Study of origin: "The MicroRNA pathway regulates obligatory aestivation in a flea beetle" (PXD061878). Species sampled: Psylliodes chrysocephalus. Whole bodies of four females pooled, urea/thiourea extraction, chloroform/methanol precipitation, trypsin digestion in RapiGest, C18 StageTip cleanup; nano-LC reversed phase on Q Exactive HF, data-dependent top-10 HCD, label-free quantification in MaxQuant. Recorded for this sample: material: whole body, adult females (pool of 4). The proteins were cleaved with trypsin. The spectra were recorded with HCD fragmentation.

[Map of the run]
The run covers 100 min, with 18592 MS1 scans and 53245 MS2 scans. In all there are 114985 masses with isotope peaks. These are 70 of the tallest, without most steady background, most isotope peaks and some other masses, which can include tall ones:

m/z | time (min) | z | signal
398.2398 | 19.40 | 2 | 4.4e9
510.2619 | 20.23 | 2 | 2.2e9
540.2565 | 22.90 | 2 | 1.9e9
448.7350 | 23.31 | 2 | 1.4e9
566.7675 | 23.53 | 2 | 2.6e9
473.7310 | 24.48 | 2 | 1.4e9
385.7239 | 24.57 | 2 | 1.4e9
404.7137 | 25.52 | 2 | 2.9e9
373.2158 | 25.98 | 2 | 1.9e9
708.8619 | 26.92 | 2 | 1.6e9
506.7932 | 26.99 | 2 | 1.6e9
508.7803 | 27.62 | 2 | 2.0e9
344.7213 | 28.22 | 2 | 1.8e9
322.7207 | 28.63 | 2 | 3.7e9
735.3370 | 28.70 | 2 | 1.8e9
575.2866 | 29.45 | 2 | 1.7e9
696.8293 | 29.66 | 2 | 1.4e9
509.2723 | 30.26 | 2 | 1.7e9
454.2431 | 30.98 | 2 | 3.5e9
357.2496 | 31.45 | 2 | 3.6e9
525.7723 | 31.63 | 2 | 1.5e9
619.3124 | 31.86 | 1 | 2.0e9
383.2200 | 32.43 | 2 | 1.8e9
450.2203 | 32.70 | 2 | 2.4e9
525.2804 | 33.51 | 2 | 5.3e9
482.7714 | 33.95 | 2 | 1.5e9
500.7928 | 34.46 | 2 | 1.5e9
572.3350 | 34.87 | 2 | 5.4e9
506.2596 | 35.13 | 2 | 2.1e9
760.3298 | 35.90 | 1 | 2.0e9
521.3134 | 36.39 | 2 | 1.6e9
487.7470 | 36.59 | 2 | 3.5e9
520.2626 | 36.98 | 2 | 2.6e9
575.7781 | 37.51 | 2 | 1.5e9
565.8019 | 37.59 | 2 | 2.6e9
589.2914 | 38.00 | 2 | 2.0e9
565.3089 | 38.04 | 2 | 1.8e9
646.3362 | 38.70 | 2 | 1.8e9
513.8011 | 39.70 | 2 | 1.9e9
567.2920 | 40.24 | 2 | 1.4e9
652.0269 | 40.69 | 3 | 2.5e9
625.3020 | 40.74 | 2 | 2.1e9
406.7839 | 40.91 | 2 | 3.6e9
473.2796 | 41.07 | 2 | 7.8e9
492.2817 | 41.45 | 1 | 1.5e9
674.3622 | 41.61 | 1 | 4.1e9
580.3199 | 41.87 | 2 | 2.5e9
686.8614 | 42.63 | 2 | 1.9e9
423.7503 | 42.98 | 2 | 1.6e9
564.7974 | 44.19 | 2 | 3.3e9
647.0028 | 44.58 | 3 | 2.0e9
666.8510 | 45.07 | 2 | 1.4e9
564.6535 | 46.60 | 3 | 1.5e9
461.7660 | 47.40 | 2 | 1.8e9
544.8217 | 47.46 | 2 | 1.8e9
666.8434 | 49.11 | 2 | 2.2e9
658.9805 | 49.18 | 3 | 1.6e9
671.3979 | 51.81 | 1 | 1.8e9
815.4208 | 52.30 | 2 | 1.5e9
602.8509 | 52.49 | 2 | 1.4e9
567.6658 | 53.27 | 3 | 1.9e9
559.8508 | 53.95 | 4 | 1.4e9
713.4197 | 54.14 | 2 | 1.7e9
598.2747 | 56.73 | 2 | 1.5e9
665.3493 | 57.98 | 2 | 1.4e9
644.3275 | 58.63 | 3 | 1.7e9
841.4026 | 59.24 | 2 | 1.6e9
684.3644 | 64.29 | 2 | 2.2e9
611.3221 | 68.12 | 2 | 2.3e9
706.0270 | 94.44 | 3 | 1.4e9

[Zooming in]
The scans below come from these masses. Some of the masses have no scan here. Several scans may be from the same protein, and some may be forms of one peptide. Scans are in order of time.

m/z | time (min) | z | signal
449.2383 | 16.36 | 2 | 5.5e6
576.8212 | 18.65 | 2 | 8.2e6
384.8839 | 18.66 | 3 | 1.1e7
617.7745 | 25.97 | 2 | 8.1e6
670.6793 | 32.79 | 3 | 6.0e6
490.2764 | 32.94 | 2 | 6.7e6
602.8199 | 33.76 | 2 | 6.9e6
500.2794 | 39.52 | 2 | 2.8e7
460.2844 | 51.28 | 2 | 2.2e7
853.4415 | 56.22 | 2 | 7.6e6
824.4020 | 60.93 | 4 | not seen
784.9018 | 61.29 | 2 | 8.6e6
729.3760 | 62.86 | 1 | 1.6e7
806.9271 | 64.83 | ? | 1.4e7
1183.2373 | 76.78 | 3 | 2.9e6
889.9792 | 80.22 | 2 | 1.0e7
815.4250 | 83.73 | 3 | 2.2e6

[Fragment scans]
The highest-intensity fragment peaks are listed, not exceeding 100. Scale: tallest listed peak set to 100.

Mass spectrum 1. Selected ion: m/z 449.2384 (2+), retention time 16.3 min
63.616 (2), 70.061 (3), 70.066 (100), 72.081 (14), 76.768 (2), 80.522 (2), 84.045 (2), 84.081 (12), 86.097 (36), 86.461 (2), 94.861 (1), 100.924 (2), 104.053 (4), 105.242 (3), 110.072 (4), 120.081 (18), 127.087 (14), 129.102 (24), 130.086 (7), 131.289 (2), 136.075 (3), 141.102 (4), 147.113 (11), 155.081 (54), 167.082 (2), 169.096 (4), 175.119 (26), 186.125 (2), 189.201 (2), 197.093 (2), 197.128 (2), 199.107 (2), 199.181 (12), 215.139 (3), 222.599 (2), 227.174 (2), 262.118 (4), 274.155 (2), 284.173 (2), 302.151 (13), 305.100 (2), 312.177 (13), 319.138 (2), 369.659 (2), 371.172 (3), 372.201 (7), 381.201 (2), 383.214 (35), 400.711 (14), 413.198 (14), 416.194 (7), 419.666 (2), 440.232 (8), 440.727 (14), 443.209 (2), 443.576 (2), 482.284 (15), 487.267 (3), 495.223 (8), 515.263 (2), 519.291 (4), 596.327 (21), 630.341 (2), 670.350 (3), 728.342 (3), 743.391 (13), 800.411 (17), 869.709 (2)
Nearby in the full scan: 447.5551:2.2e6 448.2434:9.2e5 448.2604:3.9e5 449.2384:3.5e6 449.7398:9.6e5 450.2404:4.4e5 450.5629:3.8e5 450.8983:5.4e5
Interpreted peaks: 70.066 -> immonium P, 72.081 -> immonium V, 110.072 -> immonium H, 120.081 -> immonium F, 127.087 -> a2, 155.081 -> b2, 175.119 -> y1, 262.118 -> int FN, 274.155 -> a3, 302.151 -> b3, 312.177 -> y2, 319.138 -> int GFN, 372.201 -> y6^2, 383.214 -> y3, 400.711 -> y7^2, 416.194 -> b4, 440.232 -> precursor-18^2, 440.727 -> precursor-17^2, 482.284 -> y4, 487.267 -> a5, 515.263 -> b5, 596.327 -> y5, 743.391 -> y6, 800.411 -> y7
Top candidate: PGFNVAHR
Reliability: very strong
Source protein: 60S ribosomal protein L11 (PSYICH_LOCUS5900, A0A9P0CUR4)

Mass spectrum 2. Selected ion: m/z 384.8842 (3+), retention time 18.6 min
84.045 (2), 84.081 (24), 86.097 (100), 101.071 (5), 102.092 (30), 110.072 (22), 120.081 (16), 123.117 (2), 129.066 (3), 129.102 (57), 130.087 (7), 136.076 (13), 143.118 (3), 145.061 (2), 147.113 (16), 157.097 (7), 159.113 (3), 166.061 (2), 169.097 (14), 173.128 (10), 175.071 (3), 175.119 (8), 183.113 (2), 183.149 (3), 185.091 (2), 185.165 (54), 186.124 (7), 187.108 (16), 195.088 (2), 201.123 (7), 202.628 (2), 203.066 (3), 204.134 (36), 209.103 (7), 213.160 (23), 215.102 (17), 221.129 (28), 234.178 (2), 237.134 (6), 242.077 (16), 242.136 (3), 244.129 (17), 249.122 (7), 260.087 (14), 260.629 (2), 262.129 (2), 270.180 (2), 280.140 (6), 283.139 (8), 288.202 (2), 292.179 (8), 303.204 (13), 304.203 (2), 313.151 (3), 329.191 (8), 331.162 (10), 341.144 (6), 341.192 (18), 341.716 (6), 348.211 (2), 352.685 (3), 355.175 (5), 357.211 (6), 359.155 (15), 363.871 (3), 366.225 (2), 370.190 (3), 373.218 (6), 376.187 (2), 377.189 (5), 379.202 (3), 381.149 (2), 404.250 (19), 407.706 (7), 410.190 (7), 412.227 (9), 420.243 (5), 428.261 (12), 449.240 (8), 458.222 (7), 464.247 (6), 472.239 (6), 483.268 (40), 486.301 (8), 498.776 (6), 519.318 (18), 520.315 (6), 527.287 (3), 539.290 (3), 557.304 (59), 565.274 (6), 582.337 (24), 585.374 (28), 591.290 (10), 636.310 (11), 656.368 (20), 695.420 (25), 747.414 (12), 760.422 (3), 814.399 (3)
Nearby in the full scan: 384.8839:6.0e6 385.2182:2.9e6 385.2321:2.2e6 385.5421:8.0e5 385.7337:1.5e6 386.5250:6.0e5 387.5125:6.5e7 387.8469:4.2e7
Interpreted peaks: 84.081 -> immonium K-17, 86.097 -> immonium L/I, 110.072 -> immonium H, 129.102 -> y1-18, 130.087 -> y1-17, 147.113 -> y1, 186.124 -> y2-18, 187.108 -> a2, 204.134 -> y2, 215.102 -> b2, 242.077 -> int DSG-18, 242.136 -> y5^2, 244.129 -> int SGV, 260.087 -> int DSG, 270.180 -> int GVL, 280.140 -> int AAH, 331.162 -> a4, 341.144 -> b4-18, 341.192 -> y3, 348.211 -> y7^2, 357.211 -> int SGVL, 359.155 -> b4, 412.227 -> y4, 458.222 -> b5, 483.268 -> y5, 527.287 -> y11^2, 582.337 -> y6, 695.420 -> y7
Top candidate: VDSGVLVAAHGK
Reliability: very strong
Source protein: Laminin G domain-containing protein (PSYICH_LOCUS15766, A0A9P0GJJ8)

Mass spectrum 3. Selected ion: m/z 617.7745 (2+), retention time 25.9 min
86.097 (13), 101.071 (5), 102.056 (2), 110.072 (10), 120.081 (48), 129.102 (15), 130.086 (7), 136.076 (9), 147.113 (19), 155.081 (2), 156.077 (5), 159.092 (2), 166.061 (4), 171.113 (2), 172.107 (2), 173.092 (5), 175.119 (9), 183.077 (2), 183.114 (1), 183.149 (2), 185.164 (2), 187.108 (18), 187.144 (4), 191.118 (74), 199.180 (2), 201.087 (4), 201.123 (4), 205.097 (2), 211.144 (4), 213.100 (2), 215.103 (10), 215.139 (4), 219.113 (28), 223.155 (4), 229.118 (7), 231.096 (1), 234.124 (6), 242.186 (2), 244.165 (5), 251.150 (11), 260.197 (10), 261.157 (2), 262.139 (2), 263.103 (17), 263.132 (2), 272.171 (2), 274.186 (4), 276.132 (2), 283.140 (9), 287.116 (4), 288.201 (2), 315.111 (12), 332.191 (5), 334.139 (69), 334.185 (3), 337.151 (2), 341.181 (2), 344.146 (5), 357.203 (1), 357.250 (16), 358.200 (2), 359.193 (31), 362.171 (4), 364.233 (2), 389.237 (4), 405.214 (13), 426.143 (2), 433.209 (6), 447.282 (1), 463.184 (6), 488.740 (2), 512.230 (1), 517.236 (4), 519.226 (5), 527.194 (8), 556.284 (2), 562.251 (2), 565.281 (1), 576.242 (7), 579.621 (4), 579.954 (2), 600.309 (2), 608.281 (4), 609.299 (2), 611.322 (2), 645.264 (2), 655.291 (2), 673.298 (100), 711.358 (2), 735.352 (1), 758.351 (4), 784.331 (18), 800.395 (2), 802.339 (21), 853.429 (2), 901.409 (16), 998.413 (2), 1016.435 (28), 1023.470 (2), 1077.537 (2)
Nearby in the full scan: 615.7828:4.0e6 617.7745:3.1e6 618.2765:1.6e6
Interpreted peaks: 102.056 -> immonium E, 120.081 -> immonium F, 129.102 -> y1-18, 130.086 -> y1-17, 147.113 -> y1, 155.081 -> int PG, 187.108 -> int DV-28, 191.118 -> a2, 201.123 -> int VE-28, 215.103 -> int DV, 219.113 -> b2, 229.118 -> int VE, 262.139 -> y2, 263.103 -> int FD, 315.111 -> int PGC[Carbamidomethyl], 334.139 -> b3, 337.151 -> y6^2, 341.181 -> y3-18, 344.146 -> int DVE, 359.193 -> y3, 362.171 -> int FDV, 405.214 -> a4, 433.209 -> b4, 519.226 -> y4, 527.194 -> int PGC[Carbamidomethyl]PD, 562.251 -> b5, 576.242 -> y5, 655.291 -> y6-18, 673.298 -> y6, 784.331 -> y7-18, 802.339 -> y7, 901.409 -> y8, 1016.435 -> y9
Top candidate: AFDVEPGC[Carbamidomethyl]PDK
Reliability: very strong
Source protein: Laminin G domain-containing protein (PSYICH_LOCUS15766, A0A9P0GJJ8)

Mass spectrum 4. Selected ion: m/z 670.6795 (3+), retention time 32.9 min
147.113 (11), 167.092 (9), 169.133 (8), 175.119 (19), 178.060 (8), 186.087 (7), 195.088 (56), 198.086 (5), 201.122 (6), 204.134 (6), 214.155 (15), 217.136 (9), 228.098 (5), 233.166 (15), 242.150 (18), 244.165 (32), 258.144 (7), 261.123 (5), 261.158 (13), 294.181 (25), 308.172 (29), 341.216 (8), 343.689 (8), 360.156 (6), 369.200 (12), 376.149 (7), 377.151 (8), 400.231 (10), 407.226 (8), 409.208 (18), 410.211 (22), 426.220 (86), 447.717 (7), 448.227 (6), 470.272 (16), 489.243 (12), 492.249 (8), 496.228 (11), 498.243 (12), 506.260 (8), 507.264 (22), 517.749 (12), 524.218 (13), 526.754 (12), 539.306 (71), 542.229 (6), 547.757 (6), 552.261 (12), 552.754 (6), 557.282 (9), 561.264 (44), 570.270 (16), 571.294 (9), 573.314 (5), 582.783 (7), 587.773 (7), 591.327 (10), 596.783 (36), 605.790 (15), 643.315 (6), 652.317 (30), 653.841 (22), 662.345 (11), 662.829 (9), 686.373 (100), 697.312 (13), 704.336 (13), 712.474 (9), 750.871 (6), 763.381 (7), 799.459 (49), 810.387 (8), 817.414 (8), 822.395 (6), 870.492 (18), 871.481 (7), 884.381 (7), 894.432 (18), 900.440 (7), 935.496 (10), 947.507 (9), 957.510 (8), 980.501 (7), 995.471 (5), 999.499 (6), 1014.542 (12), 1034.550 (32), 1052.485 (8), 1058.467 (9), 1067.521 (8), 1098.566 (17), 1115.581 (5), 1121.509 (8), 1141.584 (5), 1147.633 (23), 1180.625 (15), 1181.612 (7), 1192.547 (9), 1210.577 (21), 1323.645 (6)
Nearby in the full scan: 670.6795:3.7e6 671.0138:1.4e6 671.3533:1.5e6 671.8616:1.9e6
Interpreted peaks: 167.092 -> int GH-28, 175.119 -> y1, 195.088 -> int GH, 233.166 -> int LF-28, 261.158 -> int LF, 343.689 -> y6^2, 369.200 -> y3, 400.231 -> y7^2, 426.220 -> y4, 447.717 -> b9^2, 489.243 -> b10-18^2, 492.249 -> b5, 498.243 -> b10^2, 517.749 -> b11-18^2, 526.754 -> b11^2, 539.306 -> y5, 561.264 -> b12-18^2, 570.270 -> b12^2, 573.314 -> b6-18, 591.327 -> b6, 596.783 -> b13-18^2, 605.790 -> b13^2, 686.373 -> y6, 750.871 -> y15-17^2, 799.459 -> y7, 870.492 -> y8, 894.432 -> b9, 957.510 -> y9, 995.471 -> b10, 1014.542 -> y10, 1052.485 -> b11, 1098.566 -> y11-17, 1115.581 -> y11, 1121.509 -> b12-18, 1192.547 -> b13-18, 1210.577 -> b13, 1323.645 -> b14
Top candidate: IGPHSVSTDTGSALFLGGHR via the M+1 peak
Reliability: very strong
Source protein: Laminin G domain-containing protein (PSYICH_LOCUS15766, A0A9P0GJJ8)

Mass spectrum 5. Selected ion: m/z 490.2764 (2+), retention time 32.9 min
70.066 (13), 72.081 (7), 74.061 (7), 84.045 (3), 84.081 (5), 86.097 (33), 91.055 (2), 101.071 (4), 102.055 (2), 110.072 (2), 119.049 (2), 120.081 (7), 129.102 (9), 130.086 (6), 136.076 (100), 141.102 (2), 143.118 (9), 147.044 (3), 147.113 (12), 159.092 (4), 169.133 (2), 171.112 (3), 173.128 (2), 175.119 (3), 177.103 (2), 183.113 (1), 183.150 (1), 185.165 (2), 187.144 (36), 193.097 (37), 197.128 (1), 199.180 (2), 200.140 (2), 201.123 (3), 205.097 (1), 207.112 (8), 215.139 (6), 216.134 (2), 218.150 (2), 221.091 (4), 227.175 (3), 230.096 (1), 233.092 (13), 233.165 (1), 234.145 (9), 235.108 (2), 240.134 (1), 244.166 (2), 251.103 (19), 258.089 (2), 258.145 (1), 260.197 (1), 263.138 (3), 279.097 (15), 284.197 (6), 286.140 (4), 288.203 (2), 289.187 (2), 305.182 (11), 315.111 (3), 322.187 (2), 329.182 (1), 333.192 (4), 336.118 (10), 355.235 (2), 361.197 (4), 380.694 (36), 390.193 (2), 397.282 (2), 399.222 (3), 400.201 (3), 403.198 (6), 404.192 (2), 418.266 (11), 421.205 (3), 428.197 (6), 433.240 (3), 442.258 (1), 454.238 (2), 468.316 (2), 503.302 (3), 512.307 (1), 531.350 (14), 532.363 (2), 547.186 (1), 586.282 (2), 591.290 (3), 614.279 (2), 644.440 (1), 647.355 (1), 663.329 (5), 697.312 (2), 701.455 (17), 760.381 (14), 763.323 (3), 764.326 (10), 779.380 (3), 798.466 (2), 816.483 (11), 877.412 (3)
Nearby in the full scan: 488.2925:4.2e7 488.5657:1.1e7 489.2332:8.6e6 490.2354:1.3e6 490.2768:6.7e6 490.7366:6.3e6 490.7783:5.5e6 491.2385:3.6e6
Interpreted peaks: 84.081 -> immonium K-17, 86.097 -> immonium L/I, 129.102 -> y1-18, 130.086 -> y1-17, 136.076 -> immonium Y, 143.118 -> int GI-28, 147.113 -> y1, 171.112 -> int GI, 199.180 -> int II-28, 201.123 -> y4-17^2, 216.134 -> y2-18, 227.175 -> int II, 234.145 -> y2, 251.103 -> a2, 279.097 -> b2, 284.197 -> int GII, 286.140 -> int DGI, 305.182 -> y3, 336.118 -> b3, 397.282 -> int GIIL, 399.222 -> int DGII, 418.266 -> y4, 531.350 -> y5, 644.440 -> y6, 701.455 -> y7, 798.466 -> y8-18, 816.483 -> y8
Top candidate: YDGIILASK
Reliability: very strong
Source protein: 60S ribosomal protein L11 (PSYICH_LOCUS5900, A0A9P0CUR4)

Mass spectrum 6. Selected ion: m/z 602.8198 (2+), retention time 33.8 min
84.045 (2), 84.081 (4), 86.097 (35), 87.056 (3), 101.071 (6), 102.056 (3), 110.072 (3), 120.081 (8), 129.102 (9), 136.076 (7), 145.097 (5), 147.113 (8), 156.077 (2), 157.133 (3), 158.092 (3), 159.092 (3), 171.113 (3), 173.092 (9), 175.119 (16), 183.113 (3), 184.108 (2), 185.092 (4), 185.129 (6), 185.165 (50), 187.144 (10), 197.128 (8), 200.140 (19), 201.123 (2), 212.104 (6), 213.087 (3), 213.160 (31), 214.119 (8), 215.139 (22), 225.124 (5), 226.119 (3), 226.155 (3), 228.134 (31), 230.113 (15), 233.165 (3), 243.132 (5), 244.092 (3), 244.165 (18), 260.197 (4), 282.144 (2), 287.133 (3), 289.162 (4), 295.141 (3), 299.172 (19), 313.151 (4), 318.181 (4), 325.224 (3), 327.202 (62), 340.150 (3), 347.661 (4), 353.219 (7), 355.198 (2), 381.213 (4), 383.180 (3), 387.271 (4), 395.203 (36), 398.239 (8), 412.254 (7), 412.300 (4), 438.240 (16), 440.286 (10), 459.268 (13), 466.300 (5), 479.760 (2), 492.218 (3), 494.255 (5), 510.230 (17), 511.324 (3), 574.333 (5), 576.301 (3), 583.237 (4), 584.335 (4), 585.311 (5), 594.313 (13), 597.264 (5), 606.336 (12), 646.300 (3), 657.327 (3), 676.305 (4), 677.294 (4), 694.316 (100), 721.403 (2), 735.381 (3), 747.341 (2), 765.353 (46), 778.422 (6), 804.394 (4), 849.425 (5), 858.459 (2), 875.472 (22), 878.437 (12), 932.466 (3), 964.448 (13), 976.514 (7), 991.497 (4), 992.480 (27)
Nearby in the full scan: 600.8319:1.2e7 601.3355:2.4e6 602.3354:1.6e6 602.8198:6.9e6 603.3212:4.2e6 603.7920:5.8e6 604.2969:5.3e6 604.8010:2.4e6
Interpreted peaks: 86.097 -> immonium L/I, 87.056 -> immonium N, 136.076 -> immonium Y, 157.133 -> int LA-28, 158.092 -> y1-17, 175.119 -> y1, 185.092 -> int PS, 185.129 -> int LA, 185.165 -> a2, 200.140 -> int NL-28, 213.160 -> b2, 214.119 -> int VN, 228.134 -> int NL, 299.172 -> int NLA, 327.202 -> b3, 347.661 -> y6^2, 383.180 -> y7^2, 395.203 -> y3, 398.239 -> int VNLA, 440.286 -> b4, 492.218 -> y4-18, 510.230 -> y4, 511.324 -> b5, 597.264 -> y5, 676.305 -> y6-18, 677.294 -> y6-17, 694.316 -> y6, 747.341 -> y7-18, 765.353 -> y7, 878.437 -> y8, 992.480 -> y9
Top candidate: LVNLAPSN[Deamidated]GYR
Reliability: very strong
Source protein: Laminin G domain-containing protein (PSYICH_LOCUS15766, A0A9P0GJJ8)

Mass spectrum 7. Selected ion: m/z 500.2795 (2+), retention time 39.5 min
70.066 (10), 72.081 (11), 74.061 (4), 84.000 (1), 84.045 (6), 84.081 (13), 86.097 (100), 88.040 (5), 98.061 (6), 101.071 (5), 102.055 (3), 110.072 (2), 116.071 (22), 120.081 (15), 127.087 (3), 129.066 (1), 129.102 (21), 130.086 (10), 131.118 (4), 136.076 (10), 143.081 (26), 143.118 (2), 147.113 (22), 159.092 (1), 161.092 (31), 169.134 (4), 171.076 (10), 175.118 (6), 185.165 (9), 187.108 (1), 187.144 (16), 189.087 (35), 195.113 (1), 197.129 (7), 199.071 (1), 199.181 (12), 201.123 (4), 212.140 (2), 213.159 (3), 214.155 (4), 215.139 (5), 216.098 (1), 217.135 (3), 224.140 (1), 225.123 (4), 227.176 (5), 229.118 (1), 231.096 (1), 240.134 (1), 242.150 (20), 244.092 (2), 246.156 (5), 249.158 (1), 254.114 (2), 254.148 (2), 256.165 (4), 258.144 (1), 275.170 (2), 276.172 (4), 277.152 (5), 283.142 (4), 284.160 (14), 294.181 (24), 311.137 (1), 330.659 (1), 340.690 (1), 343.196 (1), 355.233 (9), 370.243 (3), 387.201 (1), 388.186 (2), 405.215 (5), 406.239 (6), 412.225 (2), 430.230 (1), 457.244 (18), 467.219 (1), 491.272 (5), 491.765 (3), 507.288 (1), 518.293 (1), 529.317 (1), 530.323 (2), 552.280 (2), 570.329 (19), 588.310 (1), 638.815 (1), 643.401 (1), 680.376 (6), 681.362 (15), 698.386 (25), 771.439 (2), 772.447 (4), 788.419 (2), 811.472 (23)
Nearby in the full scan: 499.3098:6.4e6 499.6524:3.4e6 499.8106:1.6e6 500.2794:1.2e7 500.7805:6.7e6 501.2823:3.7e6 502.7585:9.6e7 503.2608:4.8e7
Interpreted peaks: 74.061 -> immonium T, 84.045 -> immonium Q-17, 84.081 -> immonium K-17, 86.097 -> immonium L/I, 101.071 -> immonium Q, 120.081 -> immonium F, 129.102 -> y1-18, 130.086 -> y1-17, 136.076 -> immonium Y, 147.113 -> y1, 161.092 -> a2, 171.076 -> b2-18, 187.144 -> int TI-28, 189.087 -> b2, 197.129 -> int TI-18, 214.155 -> int IQ-28, 215.139 -> int TI, 242.150 -> int IQ, 276.172 -> y2-18, 277.152 -> y2-17, 283.142 -> int YF-28, 284.160 -> b3-18, 294.181 -> y2, 311.137 -> int YF, 343.196 -> int TIQ, 355.233 -> int IQL, 405.215 -> int QLY, 406.239 -> y6^2, 430.230 -> b4, 457.244 -> y3, 491.272 -> precursor-18^2, 491.765 -> precursor-17^2, 518.293 -> int IQLY, 552.280 -> int QLYF, 570.329 -> y4, 681.362 -> y5-17, 698.386 -> y5, 811.472 -> y6
Top candidate: STIQLYFK
Reliability: very strong
Source protein: Laminin G domain-containing protein (PSYICH_LOCUS15766, A0A9P0GJJ8)

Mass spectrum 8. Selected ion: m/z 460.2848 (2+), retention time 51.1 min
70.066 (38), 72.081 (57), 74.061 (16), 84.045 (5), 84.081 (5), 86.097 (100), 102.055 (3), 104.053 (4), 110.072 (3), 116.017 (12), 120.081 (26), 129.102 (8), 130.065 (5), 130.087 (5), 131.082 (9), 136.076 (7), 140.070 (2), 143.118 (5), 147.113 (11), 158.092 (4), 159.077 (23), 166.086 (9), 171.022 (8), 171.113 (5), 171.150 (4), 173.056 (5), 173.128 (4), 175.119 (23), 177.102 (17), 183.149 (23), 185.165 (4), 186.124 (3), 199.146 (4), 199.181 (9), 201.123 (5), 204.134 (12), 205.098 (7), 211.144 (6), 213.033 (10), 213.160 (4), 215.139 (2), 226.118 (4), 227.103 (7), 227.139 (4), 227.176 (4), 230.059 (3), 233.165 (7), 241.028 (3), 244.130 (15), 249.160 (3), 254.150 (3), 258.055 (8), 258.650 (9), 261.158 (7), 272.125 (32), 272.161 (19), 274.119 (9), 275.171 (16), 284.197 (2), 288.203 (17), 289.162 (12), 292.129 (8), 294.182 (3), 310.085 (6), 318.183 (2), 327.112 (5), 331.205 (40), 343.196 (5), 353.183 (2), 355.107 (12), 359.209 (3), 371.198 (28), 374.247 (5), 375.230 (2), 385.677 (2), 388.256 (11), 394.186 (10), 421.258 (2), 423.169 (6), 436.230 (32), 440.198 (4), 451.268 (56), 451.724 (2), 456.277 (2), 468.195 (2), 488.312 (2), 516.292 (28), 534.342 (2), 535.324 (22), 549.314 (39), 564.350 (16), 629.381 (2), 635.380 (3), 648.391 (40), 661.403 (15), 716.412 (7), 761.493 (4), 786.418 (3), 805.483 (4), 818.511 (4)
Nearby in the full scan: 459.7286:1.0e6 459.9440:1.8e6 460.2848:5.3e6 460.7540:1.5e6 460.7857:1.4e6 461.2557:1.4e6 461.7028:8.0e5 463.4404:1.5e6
Interpreted peaks: 74.061 -> a1, 84.081 -> immonium K-17, 86.097 -> immonium L/I, 120.081 -> immonium F, 129.102 -> y1-18, 130.087 -> y1-17, 131.082 -> a2, 147.113 -> y1, 159.077 -> b2, 186.124 -> y2-18, 204.134 -> y2, 254.150 -> b3-18, 272.161 -> b3, 275.171 -> y3, 284.197 -> int GLL, 388.256 -> y4, 535.324 -> y5, 761.493 -> y7, 818.511 -> y8
Top candidate: TGLLFLAGK
Reliability: very strong
Source protein: Laminin G domain-containing protein (PSYICH_LOCUS15766, A0A9P0GJJ8)

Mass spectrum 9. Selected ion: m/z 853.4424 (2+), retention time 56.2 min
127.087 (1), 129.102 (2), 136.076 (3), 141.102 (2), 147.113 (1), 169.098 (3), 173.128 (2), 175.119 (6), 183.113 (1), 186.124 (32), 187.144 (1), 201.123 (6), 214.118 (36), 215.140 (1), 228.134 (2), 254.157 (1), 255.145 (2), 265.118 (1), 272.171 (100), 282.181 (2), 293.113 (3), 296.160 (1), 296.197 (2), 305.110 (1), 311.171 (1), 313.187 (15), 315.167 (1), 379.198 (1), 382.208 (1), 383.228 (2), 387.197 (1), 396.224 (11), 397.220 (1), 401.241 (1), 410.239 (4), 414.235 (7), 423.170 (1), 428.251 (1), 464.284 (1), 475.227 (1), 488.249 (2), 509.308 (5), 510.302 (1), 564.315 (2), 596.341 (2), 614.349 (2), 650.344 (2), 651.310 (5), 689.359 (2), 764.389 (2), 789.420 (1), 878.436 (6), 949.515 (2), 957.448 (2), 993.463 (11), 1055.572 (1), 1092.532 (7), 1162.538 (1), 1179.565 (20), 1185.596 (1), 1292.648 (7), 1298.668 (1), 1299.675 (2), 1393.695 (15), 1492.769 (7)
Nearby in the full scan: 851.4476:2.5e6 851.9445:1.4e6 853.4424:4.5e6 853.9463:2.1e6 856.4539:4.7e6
Interpreted peaks: 136.076 -> immonium Y, 173.128 -> int VT-28, 175.119 -> y1, 183.113 -> int VT-18, 186.124 -> a2, 187.144 -> int TL-28, 201.123 -> int VT, 214.118 -> b2, 215.140 -> int TL, 228.134 -> int NL, 255.145 -> y2-17, 265.118 -> int YT, 272.171 -> y2, 296.160 -> b3-17, 313.187 -> b3, 387.197 -> y3, 396.224 -> b4-18, 401.241 -> int VTLS, 414.235 -> b4, 488.249 -> y4, 509.308 -> b5-18, 596.341 -> b6-18, 614.349 -> b6, 651.310 -> y5, 764.389 -> y6, 878.436 -> y7, 993.463 -> y8, 1055.572 -> b10, 1092.532 -> y9, 1162.538 -> y10-17, 1179.565 -> y10, 1292.648 -> y11, 1393.695 -> y12, 1492.769 -> y13
Top candidate: NVVTLSVDNLYTDPR
Reliability: very strong
Source protein: Laminin G domain-containing protein (PSYICH_LOCUS15766, A0A9P0GJJ8)

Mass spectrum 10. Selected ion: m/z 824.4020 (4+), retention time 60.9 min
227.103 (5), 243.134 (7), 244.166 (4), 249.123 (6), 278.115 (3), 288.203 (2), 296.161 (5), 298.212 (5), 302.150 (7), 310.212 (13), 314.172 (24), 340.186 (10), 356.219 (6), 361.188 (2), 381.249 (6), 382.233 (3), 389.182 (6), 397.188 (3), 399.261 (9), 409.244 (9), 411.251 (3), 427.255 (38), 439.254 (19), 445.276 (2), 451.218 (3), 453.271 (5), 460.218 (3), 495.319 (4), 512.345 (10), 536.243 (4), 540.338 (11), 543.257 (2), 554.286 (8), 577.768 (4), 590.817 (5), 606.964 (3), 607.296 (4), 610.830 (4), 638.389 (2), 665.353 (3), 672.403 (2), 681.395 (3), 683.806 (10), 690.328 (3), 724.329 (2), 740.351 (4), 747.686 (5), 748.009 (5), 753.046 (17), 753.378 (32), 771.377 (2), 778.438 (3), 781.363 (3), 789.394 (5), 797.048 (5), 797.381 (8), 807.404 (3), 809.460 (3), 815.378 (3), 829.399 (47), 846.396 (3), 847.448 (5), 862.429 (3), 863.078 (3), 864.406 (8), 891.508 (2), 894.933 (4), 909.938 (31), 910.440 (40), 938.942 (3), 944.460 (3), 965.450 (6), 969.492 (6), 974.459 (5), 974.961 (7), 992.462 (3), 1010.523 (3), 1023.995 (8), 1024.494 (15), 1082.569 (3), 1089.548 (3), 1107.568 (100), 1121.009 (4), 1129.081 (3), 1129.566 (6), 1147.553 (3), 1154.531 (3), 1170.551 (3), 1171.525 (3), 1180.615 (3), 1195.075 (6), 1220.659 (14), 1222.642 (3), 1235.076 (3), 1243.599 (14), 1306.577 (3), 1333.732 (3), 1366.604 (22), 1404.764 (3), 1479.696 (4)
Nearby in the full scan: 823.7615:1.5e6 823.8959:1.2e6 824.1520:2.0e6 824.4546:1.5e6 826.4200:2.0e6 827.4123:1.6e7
Interpreted peaks: 302.150 -> b3, 361.188 -> a4, 389.182 -> b4, 445.276 -> y4, 460.218 -> b5, 543.257 -> b6-18, 590.817 -> y10^2, 672.403 -> y6, 690.328 -> b7-18, 789.394 -> b8-18, 797.048 -> y20^3, 797.381 -> y20^3 M+1, 807.404 -> b8, 809.460 -> y7, 829.399 -> y21^3, 862.429 -> y22^3, 910.440 -> b17-18^2, 1023.995 -> y17-17^2, 1024.494 -> y17-17^2 M+1, 1180.615 -> y10, 1195.075 -> y20^2, 1235.076 -> y21-17^2, 1243.599 -> y21^2, 1479.696 -> b26-18^2
Top candidate: GPFSATFVPPNNNPFHLC[Carbamidomethyl]DGQWHNIQAVK via the M+2 peak
Reliability: strong
Source protein: Laminin G domain-containing protein (PSYICH_LOCUS15766, A0A9P0GJJ8)

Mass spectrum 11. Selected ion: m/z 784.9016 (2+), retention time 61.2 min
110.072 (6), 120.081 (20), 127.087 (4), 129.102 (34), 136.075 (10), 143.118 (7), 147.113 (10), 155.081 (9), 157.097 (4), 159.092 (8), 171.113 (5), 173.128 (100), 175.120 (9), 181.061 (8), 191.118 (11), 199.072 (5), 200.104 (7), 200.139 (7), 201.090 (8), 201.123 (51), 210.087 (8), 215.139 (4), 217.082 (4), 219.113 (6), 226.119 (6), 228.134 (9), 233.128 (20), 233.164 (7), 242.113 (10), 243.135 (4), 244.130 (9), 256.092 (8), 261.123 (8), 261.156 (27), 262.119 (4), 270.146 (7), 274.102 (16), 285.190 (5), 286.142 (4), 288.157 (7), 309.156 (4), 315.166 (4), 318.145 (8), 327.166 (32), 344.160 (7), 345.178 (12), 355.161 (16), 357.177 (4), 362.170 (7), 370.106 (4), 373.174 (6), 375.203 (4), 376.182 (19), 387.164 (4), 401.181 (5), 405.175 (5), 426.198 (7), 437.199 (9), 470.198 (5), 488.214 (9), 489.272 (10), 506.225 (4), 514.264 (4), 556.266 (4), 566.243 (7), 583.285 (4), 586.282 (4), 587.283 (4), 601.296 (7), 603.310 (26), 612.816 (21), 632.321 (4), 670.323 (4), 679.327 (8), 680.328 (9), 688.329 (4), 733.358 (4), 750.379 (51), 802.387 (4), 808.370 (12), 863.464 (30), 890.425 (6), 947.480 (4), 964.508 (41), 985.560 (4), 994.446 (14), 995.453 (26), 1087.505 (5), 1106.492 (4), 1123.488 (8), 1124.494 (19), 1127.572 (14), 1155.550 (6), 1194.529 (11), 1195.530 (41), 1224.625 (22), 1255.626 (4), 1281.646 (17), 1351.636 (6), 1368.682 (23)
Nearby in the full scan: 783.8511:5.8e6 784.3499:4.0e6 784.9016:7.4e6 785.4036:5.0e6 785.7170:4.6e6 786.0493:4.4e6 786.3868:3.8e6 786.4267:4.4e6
Interpreted peaks: 120.081 -> immonium F, 127.087 -> int GP-28, 129.102 -> y1-18, 136.075 -> immonium Y, 147.113 -> y1, 155.081 -> int GP, 173.128 -> a2, 200.139 -> int NL-28, 201.123 -> b2, 215.139 -> int TI, 228.134 -> int NL, 233.128 -> int PY-28, 242.113 -> int SGP, 244.130 -> y2-17, 261.123 -> int PY, 261.156 -> y2, 262.119 -> int FN, 270.146 -> b3-18, 288.157 -> b3, 318.145 -> int GPY, 327.166 -> b4-18, 344.160 -> int PYT-18, 345.178 -> b4, 362.170 -> int PYT, 375.203 -> int IFN, 376.182 -> y3, 405.175 -> int SGPY, 489.272 -> y4, 586.282 -> y5-17, 587.283 -> b6-18, 603.310 -> y5, 612.816 -> y10^2, 632.321 -> y11-18^2, 688.329 -> b7-18, 733.358 -> y6-17, 750.379 -> y6, 863.464 -> y7, 947.480 -> y8-17, 964.508 -> y8, 1127.572 -> y9, 1224.625 -> y10, 1281.646 -> y11, 1368.682 -> y12
Top candidate: SLSGPYTIFNLDNK
Reliability: very strong
Source protein: Laminin G domain-containing protein (PSYICH_LOCUS15766, A0A9P0GJJ8)
Likely interfering peptide: ESGVAEWELEMMR [z=2] - 175.120 -> y1, 217.082 -> b2, 274.102 -> b3, 373.174 -> b4, 437.199 -> y3, 566.243 -> y4, 679.327 -> y5, 808.370 -> y6, 994.446 -> y7, 1123.488 -> y8, 1194.529 -> y9

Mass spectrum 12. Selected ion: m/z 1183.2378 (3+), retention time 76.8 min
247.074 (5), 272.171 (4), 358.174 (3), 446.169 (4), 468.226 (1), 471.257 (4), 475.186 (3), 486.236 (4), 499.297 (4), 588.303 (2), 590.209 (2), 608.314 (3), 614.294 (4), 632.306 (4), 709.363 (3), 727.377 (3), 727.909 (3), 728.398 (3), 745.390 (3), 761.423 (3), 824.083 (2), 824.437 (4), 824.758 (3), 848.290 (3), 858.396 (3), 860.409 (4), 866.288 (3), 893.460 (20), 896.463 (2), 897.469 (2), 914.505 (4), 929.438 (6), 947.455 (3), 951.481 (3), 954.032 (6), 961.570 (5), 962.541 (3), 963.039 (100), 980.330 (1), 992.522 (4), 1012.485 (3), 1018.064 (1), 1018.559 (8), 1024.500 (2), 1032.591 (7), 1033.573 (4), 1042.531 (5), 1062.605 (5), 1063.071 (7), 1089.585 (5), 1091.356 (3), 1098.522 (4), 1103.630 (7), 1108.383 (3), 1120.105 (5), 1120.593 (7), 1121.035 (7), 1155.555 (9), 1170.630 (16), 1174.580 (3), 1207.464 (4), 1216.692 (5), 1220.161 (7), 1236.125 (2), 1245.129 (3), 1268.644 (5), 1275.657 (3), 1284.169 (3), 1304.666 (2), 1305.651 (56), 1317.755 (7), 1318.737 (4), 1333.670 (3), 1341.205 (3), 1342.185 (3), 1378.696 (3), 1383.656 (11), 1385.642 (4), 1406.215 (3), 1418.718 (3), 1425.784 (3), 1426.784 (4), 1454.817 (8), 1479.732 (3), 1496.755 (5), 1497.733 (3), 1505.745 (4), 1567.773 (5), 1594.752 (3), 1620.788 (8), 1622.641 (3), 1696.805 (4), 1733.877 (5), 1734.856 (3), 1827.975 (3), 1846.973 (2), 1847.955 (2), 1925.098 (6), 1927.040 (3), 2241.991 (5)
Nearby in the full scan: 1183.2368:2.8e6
Interpreted peaks: 247.074 -> b2, 272.171 -> y2, 358.174 -> int PPY, 471.257 -> int PPYI, 475.186 -> b4, 486.236 -> int QPPY, 499.297 -> y5, 590.209 -> b5, 709.363 -> int PPYIHT, 727.909 -> y14^2, 761.423 -> y7, 848.290 -> b7-18, 866.288 -> b7, 914.505 -> y17^2, 954.032 -> y18-18^2, 963.039 -> y18^2, 980.330 -> b8, 1018.064 -> y19-18^2, 1018.559 -> y19-17^2, 1032.591 -> y10, 1091.356 -> b9-17, 1103.630 -> y11, 1108.383 -> b9, 1120.105 -> y21^2, 1170.630 -> y22^2, 1207.464 -> b10, 1216.692 -> y12, 1220.161 -> y23^2, 1275.657 -> y24-17^2, 1284.169 -> y24^2, 1317.755 -> y13, 1341.205 -> y25^2, 1454.817 -> y14, 1622.641 -> b14, 1827.975 -> y17, 1925.098 -> y18
Top candidate: MDIDDM[Oxidation]ENQVTDAQPPYIHTLAASLYVGGLPR via the M+1 peak
Reliability: very strong
Source protein: Laminin G domain-containing protein (PSYICH_LOCUS15766, A0A9P0GJJ8)

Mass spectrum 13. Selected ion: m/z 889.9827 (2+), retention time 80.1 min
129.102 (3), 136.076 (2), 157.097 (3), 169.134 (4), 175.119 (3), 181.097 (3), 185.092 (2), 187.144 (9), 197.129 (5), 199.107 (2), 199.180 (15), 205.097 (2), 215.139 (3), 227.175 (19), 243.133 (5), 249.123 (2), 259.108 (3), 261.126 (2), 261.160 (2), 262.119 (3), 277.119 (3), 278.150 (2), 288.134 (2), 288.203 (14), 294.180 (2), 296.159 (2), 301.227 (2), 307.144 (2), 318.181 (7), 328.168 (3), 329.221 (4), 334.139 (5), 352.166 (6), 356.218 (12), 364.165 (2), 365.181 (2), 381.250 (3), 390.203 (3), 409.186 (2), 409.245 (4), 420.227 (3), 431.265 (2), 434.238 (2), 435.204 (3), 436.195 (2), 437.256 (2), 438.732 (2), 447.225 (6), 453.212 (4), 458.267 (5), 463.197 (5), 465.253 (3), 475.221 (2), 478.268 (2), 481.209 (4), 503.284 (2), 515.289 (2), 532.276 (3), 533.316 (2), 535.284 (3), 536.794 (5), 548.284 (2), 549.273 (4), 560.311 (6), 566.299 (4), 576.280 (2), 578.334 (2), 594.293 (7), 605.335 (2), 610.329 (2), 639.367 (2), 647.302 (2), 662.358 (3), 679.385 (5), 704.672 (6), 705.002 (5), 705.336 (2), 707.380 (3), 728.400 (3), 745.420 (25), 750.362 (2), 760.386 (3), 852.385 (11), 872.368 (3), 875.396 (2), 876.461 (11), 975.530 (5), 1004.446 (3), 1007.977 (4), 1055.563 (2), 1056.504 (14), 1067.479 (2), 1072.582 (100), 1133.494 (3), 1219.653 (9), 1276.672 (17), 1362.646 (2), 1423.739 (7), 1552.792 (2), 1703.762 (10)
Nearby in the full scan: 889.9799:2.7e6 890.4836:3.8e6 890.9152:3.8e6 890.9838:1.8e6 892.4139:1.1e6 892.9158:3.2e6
Interpreted peaks: 169.134 -> int PV-28, 175.119 -> y1, 187.144 -> int IT-28, 197.129 -> int PV, 199.180 -> a2, 205.097 -> int FG, 215.139 -> int IT, 227.175 -> b2, 243.133 -> int LE, 249.123 -> int EF-28, 259.108 -> int EF-18, 277.119 -> int EF, 328.168 -> int PVM, 334.139 -> int EFG, 352.166 -> int FGF, 356.218 -> b3, 390.203 -> int LEF, 434.238 -> y4, 438.732 -> y8^2, 447.225 -> int LEFG, 481.209 -> int EFGF, 503.284 -> b4, 535.284 -> y5, 536.794 -> y10^2, 560.311 -> b5, 610.329 -> y11^2, 679.385 -> a6, 707.380 -> b6, 728.400 -> y7-17, 745.420 -> y7, 876.461 -> y8, 975.530 -> y9, 1055.563 -> y10-17, 1072.582 -> y10, 1219.653 -> y11, 1276.672 -> y12, 1423.739 -> y13, 1552.792 -> y14
Top candidate: LLEFGFPVMPITGTTR
Reliability: very strong
Source protein: LEM domain-containing protein 2 (PSYICH_LOCUS3037, A0A9P0GA23)

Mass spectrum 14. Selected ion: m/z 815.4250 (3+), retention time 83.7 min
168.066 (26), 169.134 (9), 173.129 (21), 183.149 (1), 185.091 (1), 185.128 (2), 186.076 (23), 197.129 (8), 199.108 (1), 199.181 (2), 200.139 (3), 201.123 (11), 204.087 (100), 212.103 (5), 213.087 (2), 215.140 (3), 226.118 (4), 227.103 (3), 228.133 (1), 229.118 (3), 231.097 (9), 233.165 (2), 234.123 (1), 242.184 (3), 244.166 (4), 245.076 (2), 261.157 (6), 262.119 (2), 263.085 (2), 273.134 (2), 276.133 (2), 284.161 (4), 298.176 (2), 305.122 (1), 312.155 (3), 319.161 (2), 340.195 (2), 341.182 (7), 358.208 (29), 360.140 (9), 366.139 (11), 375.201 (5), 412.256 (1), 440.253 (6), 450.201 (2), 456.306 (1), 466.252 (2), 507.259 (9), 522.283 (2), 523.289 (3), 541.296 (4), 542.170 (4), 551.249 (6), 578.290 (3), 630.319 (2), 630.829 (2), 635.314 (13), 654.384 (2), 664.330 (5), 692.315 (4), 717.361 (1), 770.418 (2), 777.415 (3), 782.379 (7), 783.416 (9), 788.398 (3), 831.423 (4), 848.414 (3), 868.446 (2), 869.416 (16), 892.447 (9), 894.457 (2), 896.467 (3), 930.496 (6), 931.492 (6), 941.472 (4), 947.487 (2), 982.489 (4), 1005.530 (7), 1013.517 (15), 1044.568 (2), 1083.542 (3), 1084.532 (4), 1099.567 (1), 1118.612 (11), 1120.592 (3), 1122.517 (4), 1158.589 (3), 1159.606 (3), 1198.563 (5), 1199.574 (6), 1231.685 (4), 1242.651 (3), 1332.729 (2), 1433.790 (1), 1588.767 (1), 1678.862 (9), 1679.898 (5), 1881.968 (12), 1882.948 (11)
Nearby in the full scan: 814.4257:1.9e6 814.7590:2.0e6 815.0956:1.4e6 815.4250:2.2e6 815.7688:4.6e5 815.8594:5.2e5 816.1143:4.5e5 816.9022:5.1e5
Interpreted peaks: 173.129 -> a2, 201.123 -> b2, 261.157 -> y2, 262.119 -> int FGG, 284.161 -> int PVS, 298.176 -> b3, 340.195 -> y3-18, 341.182 -> y3-17, 358.208 -> y3, 440.253 -> int PVSGV, 523.289 -> b6-18, 541.296 -> b6, 578.290 -> y5, 635.314 -> y6, 782.379 -> y7, 869.416 -> y8, 892.447 -> y16-18^2, 982.489 -> y9, 1083.542 -> y10, 1198.563 -> y11, 1199.574 -> y11 M+1, 1882.948 -> y17-18
Top candidate: TVPVSGVTLEFIDTISFGGYPNK via the M+3 peak
Reliability: very strong
Source protein: Laminin G domain-containing protein (PSYICH_LOCUS15766, A0A9P0GJJ8)

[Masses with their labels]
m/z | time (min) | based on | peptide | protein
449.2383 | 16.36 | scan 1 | PGFNVAHR | 60S ribosomal protein L11 (A0A9P0CUR4)
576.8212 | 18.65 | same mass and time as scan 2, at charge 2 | VDSGVLVAAHGK | Laminin G domain-containing protein (A0A9P0GJJ8)
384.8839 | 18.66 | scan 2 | VDSGVLVAAHGK | Laminin G domain-containing protein (A0A9P0GJJ8)
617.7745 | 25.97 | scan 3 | AFDVEPGC[Carbamidomethyl]PDK | Laminin G domain-containing protein (A0A9P0GJJ8)
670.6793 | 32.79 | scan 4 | IGPHSVSTDTGSALFLGGHR via the M+1 peak | Laminin G domain-containing protein (A0A9P0GJJ8)
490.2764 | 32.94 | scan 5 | YDGIILASK | 60S ribosomal protein L11 (A0A9P0CUR4)
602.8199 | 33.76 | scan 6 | LVNLAPSN[Deamidated]GYR | Laminin G domain-containing protein (A0A9P0GJJ8)
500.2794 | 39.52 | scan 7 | STIQLYFK | Laminin G domain-containing protein (A0A9P0GJJ8)
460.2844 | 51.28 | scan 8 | TGLLFLAGK | Laminin G domain-containing protein (A0A9P0GJJ8)
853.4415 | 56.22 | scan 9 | NVVTLSVDNLYTDPR | Laminin G domain-containing protein (A0A9P0GJJ8)
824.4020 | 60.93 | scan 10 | GPFSATFVPPNNNPFHLC[Carbamidomethyl]DGQWHNIQAVK via the M+2 peak | Laminin G domain-containing protein (A0A9P0GJJ8)
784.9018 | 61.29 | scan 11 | SLSGPYTIFNLDNK | Laminin G domain-containing protein (A0A9P0GJJ8)
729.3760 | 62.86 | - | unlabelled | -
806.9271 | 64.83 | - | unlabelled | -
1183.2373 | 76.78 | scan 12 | MDIDDM[Oxidation]ENQVTDAQPPYIHTLAASLYVGGLPR via the M+1 peak | Laminin G domain-containing protein (A0A9P0GJJ8)
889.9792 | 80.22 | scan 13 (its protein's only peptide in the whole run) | LLEFGFPVMPITGTTR | LEM domain-containing protein 2 (A0A9P0GA23) (rests on one peptide)
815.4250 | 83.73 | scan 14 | TVPVSGVTLEFIDTISFGGYPNK via the M+3 peak | Laminin G domain-containing protein (A0A9P0GJJ8)

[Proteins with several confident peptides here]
- Scans 1 and 5: 2 peptides of 60S ribosomal protein L11 (PSYICH_LOCUS5900, A0A9P0CUR4). These scans cover residues 149-156 and 182-190 of its 193 residues.
- Scans 2, 3, 4, 6, 7, 8, 9, 10, 11, 12 and 14: 11 peptides of Laminin G domain-containing protein (PSYICH_LOCUS15766, A0A9P0GJJ8). These scans cover residues 28-41, 100-110, 130-137, 142-150, 213-235, 268-278, 374-405, 776-787, 809-837 and 840-874 of its 2135 residues.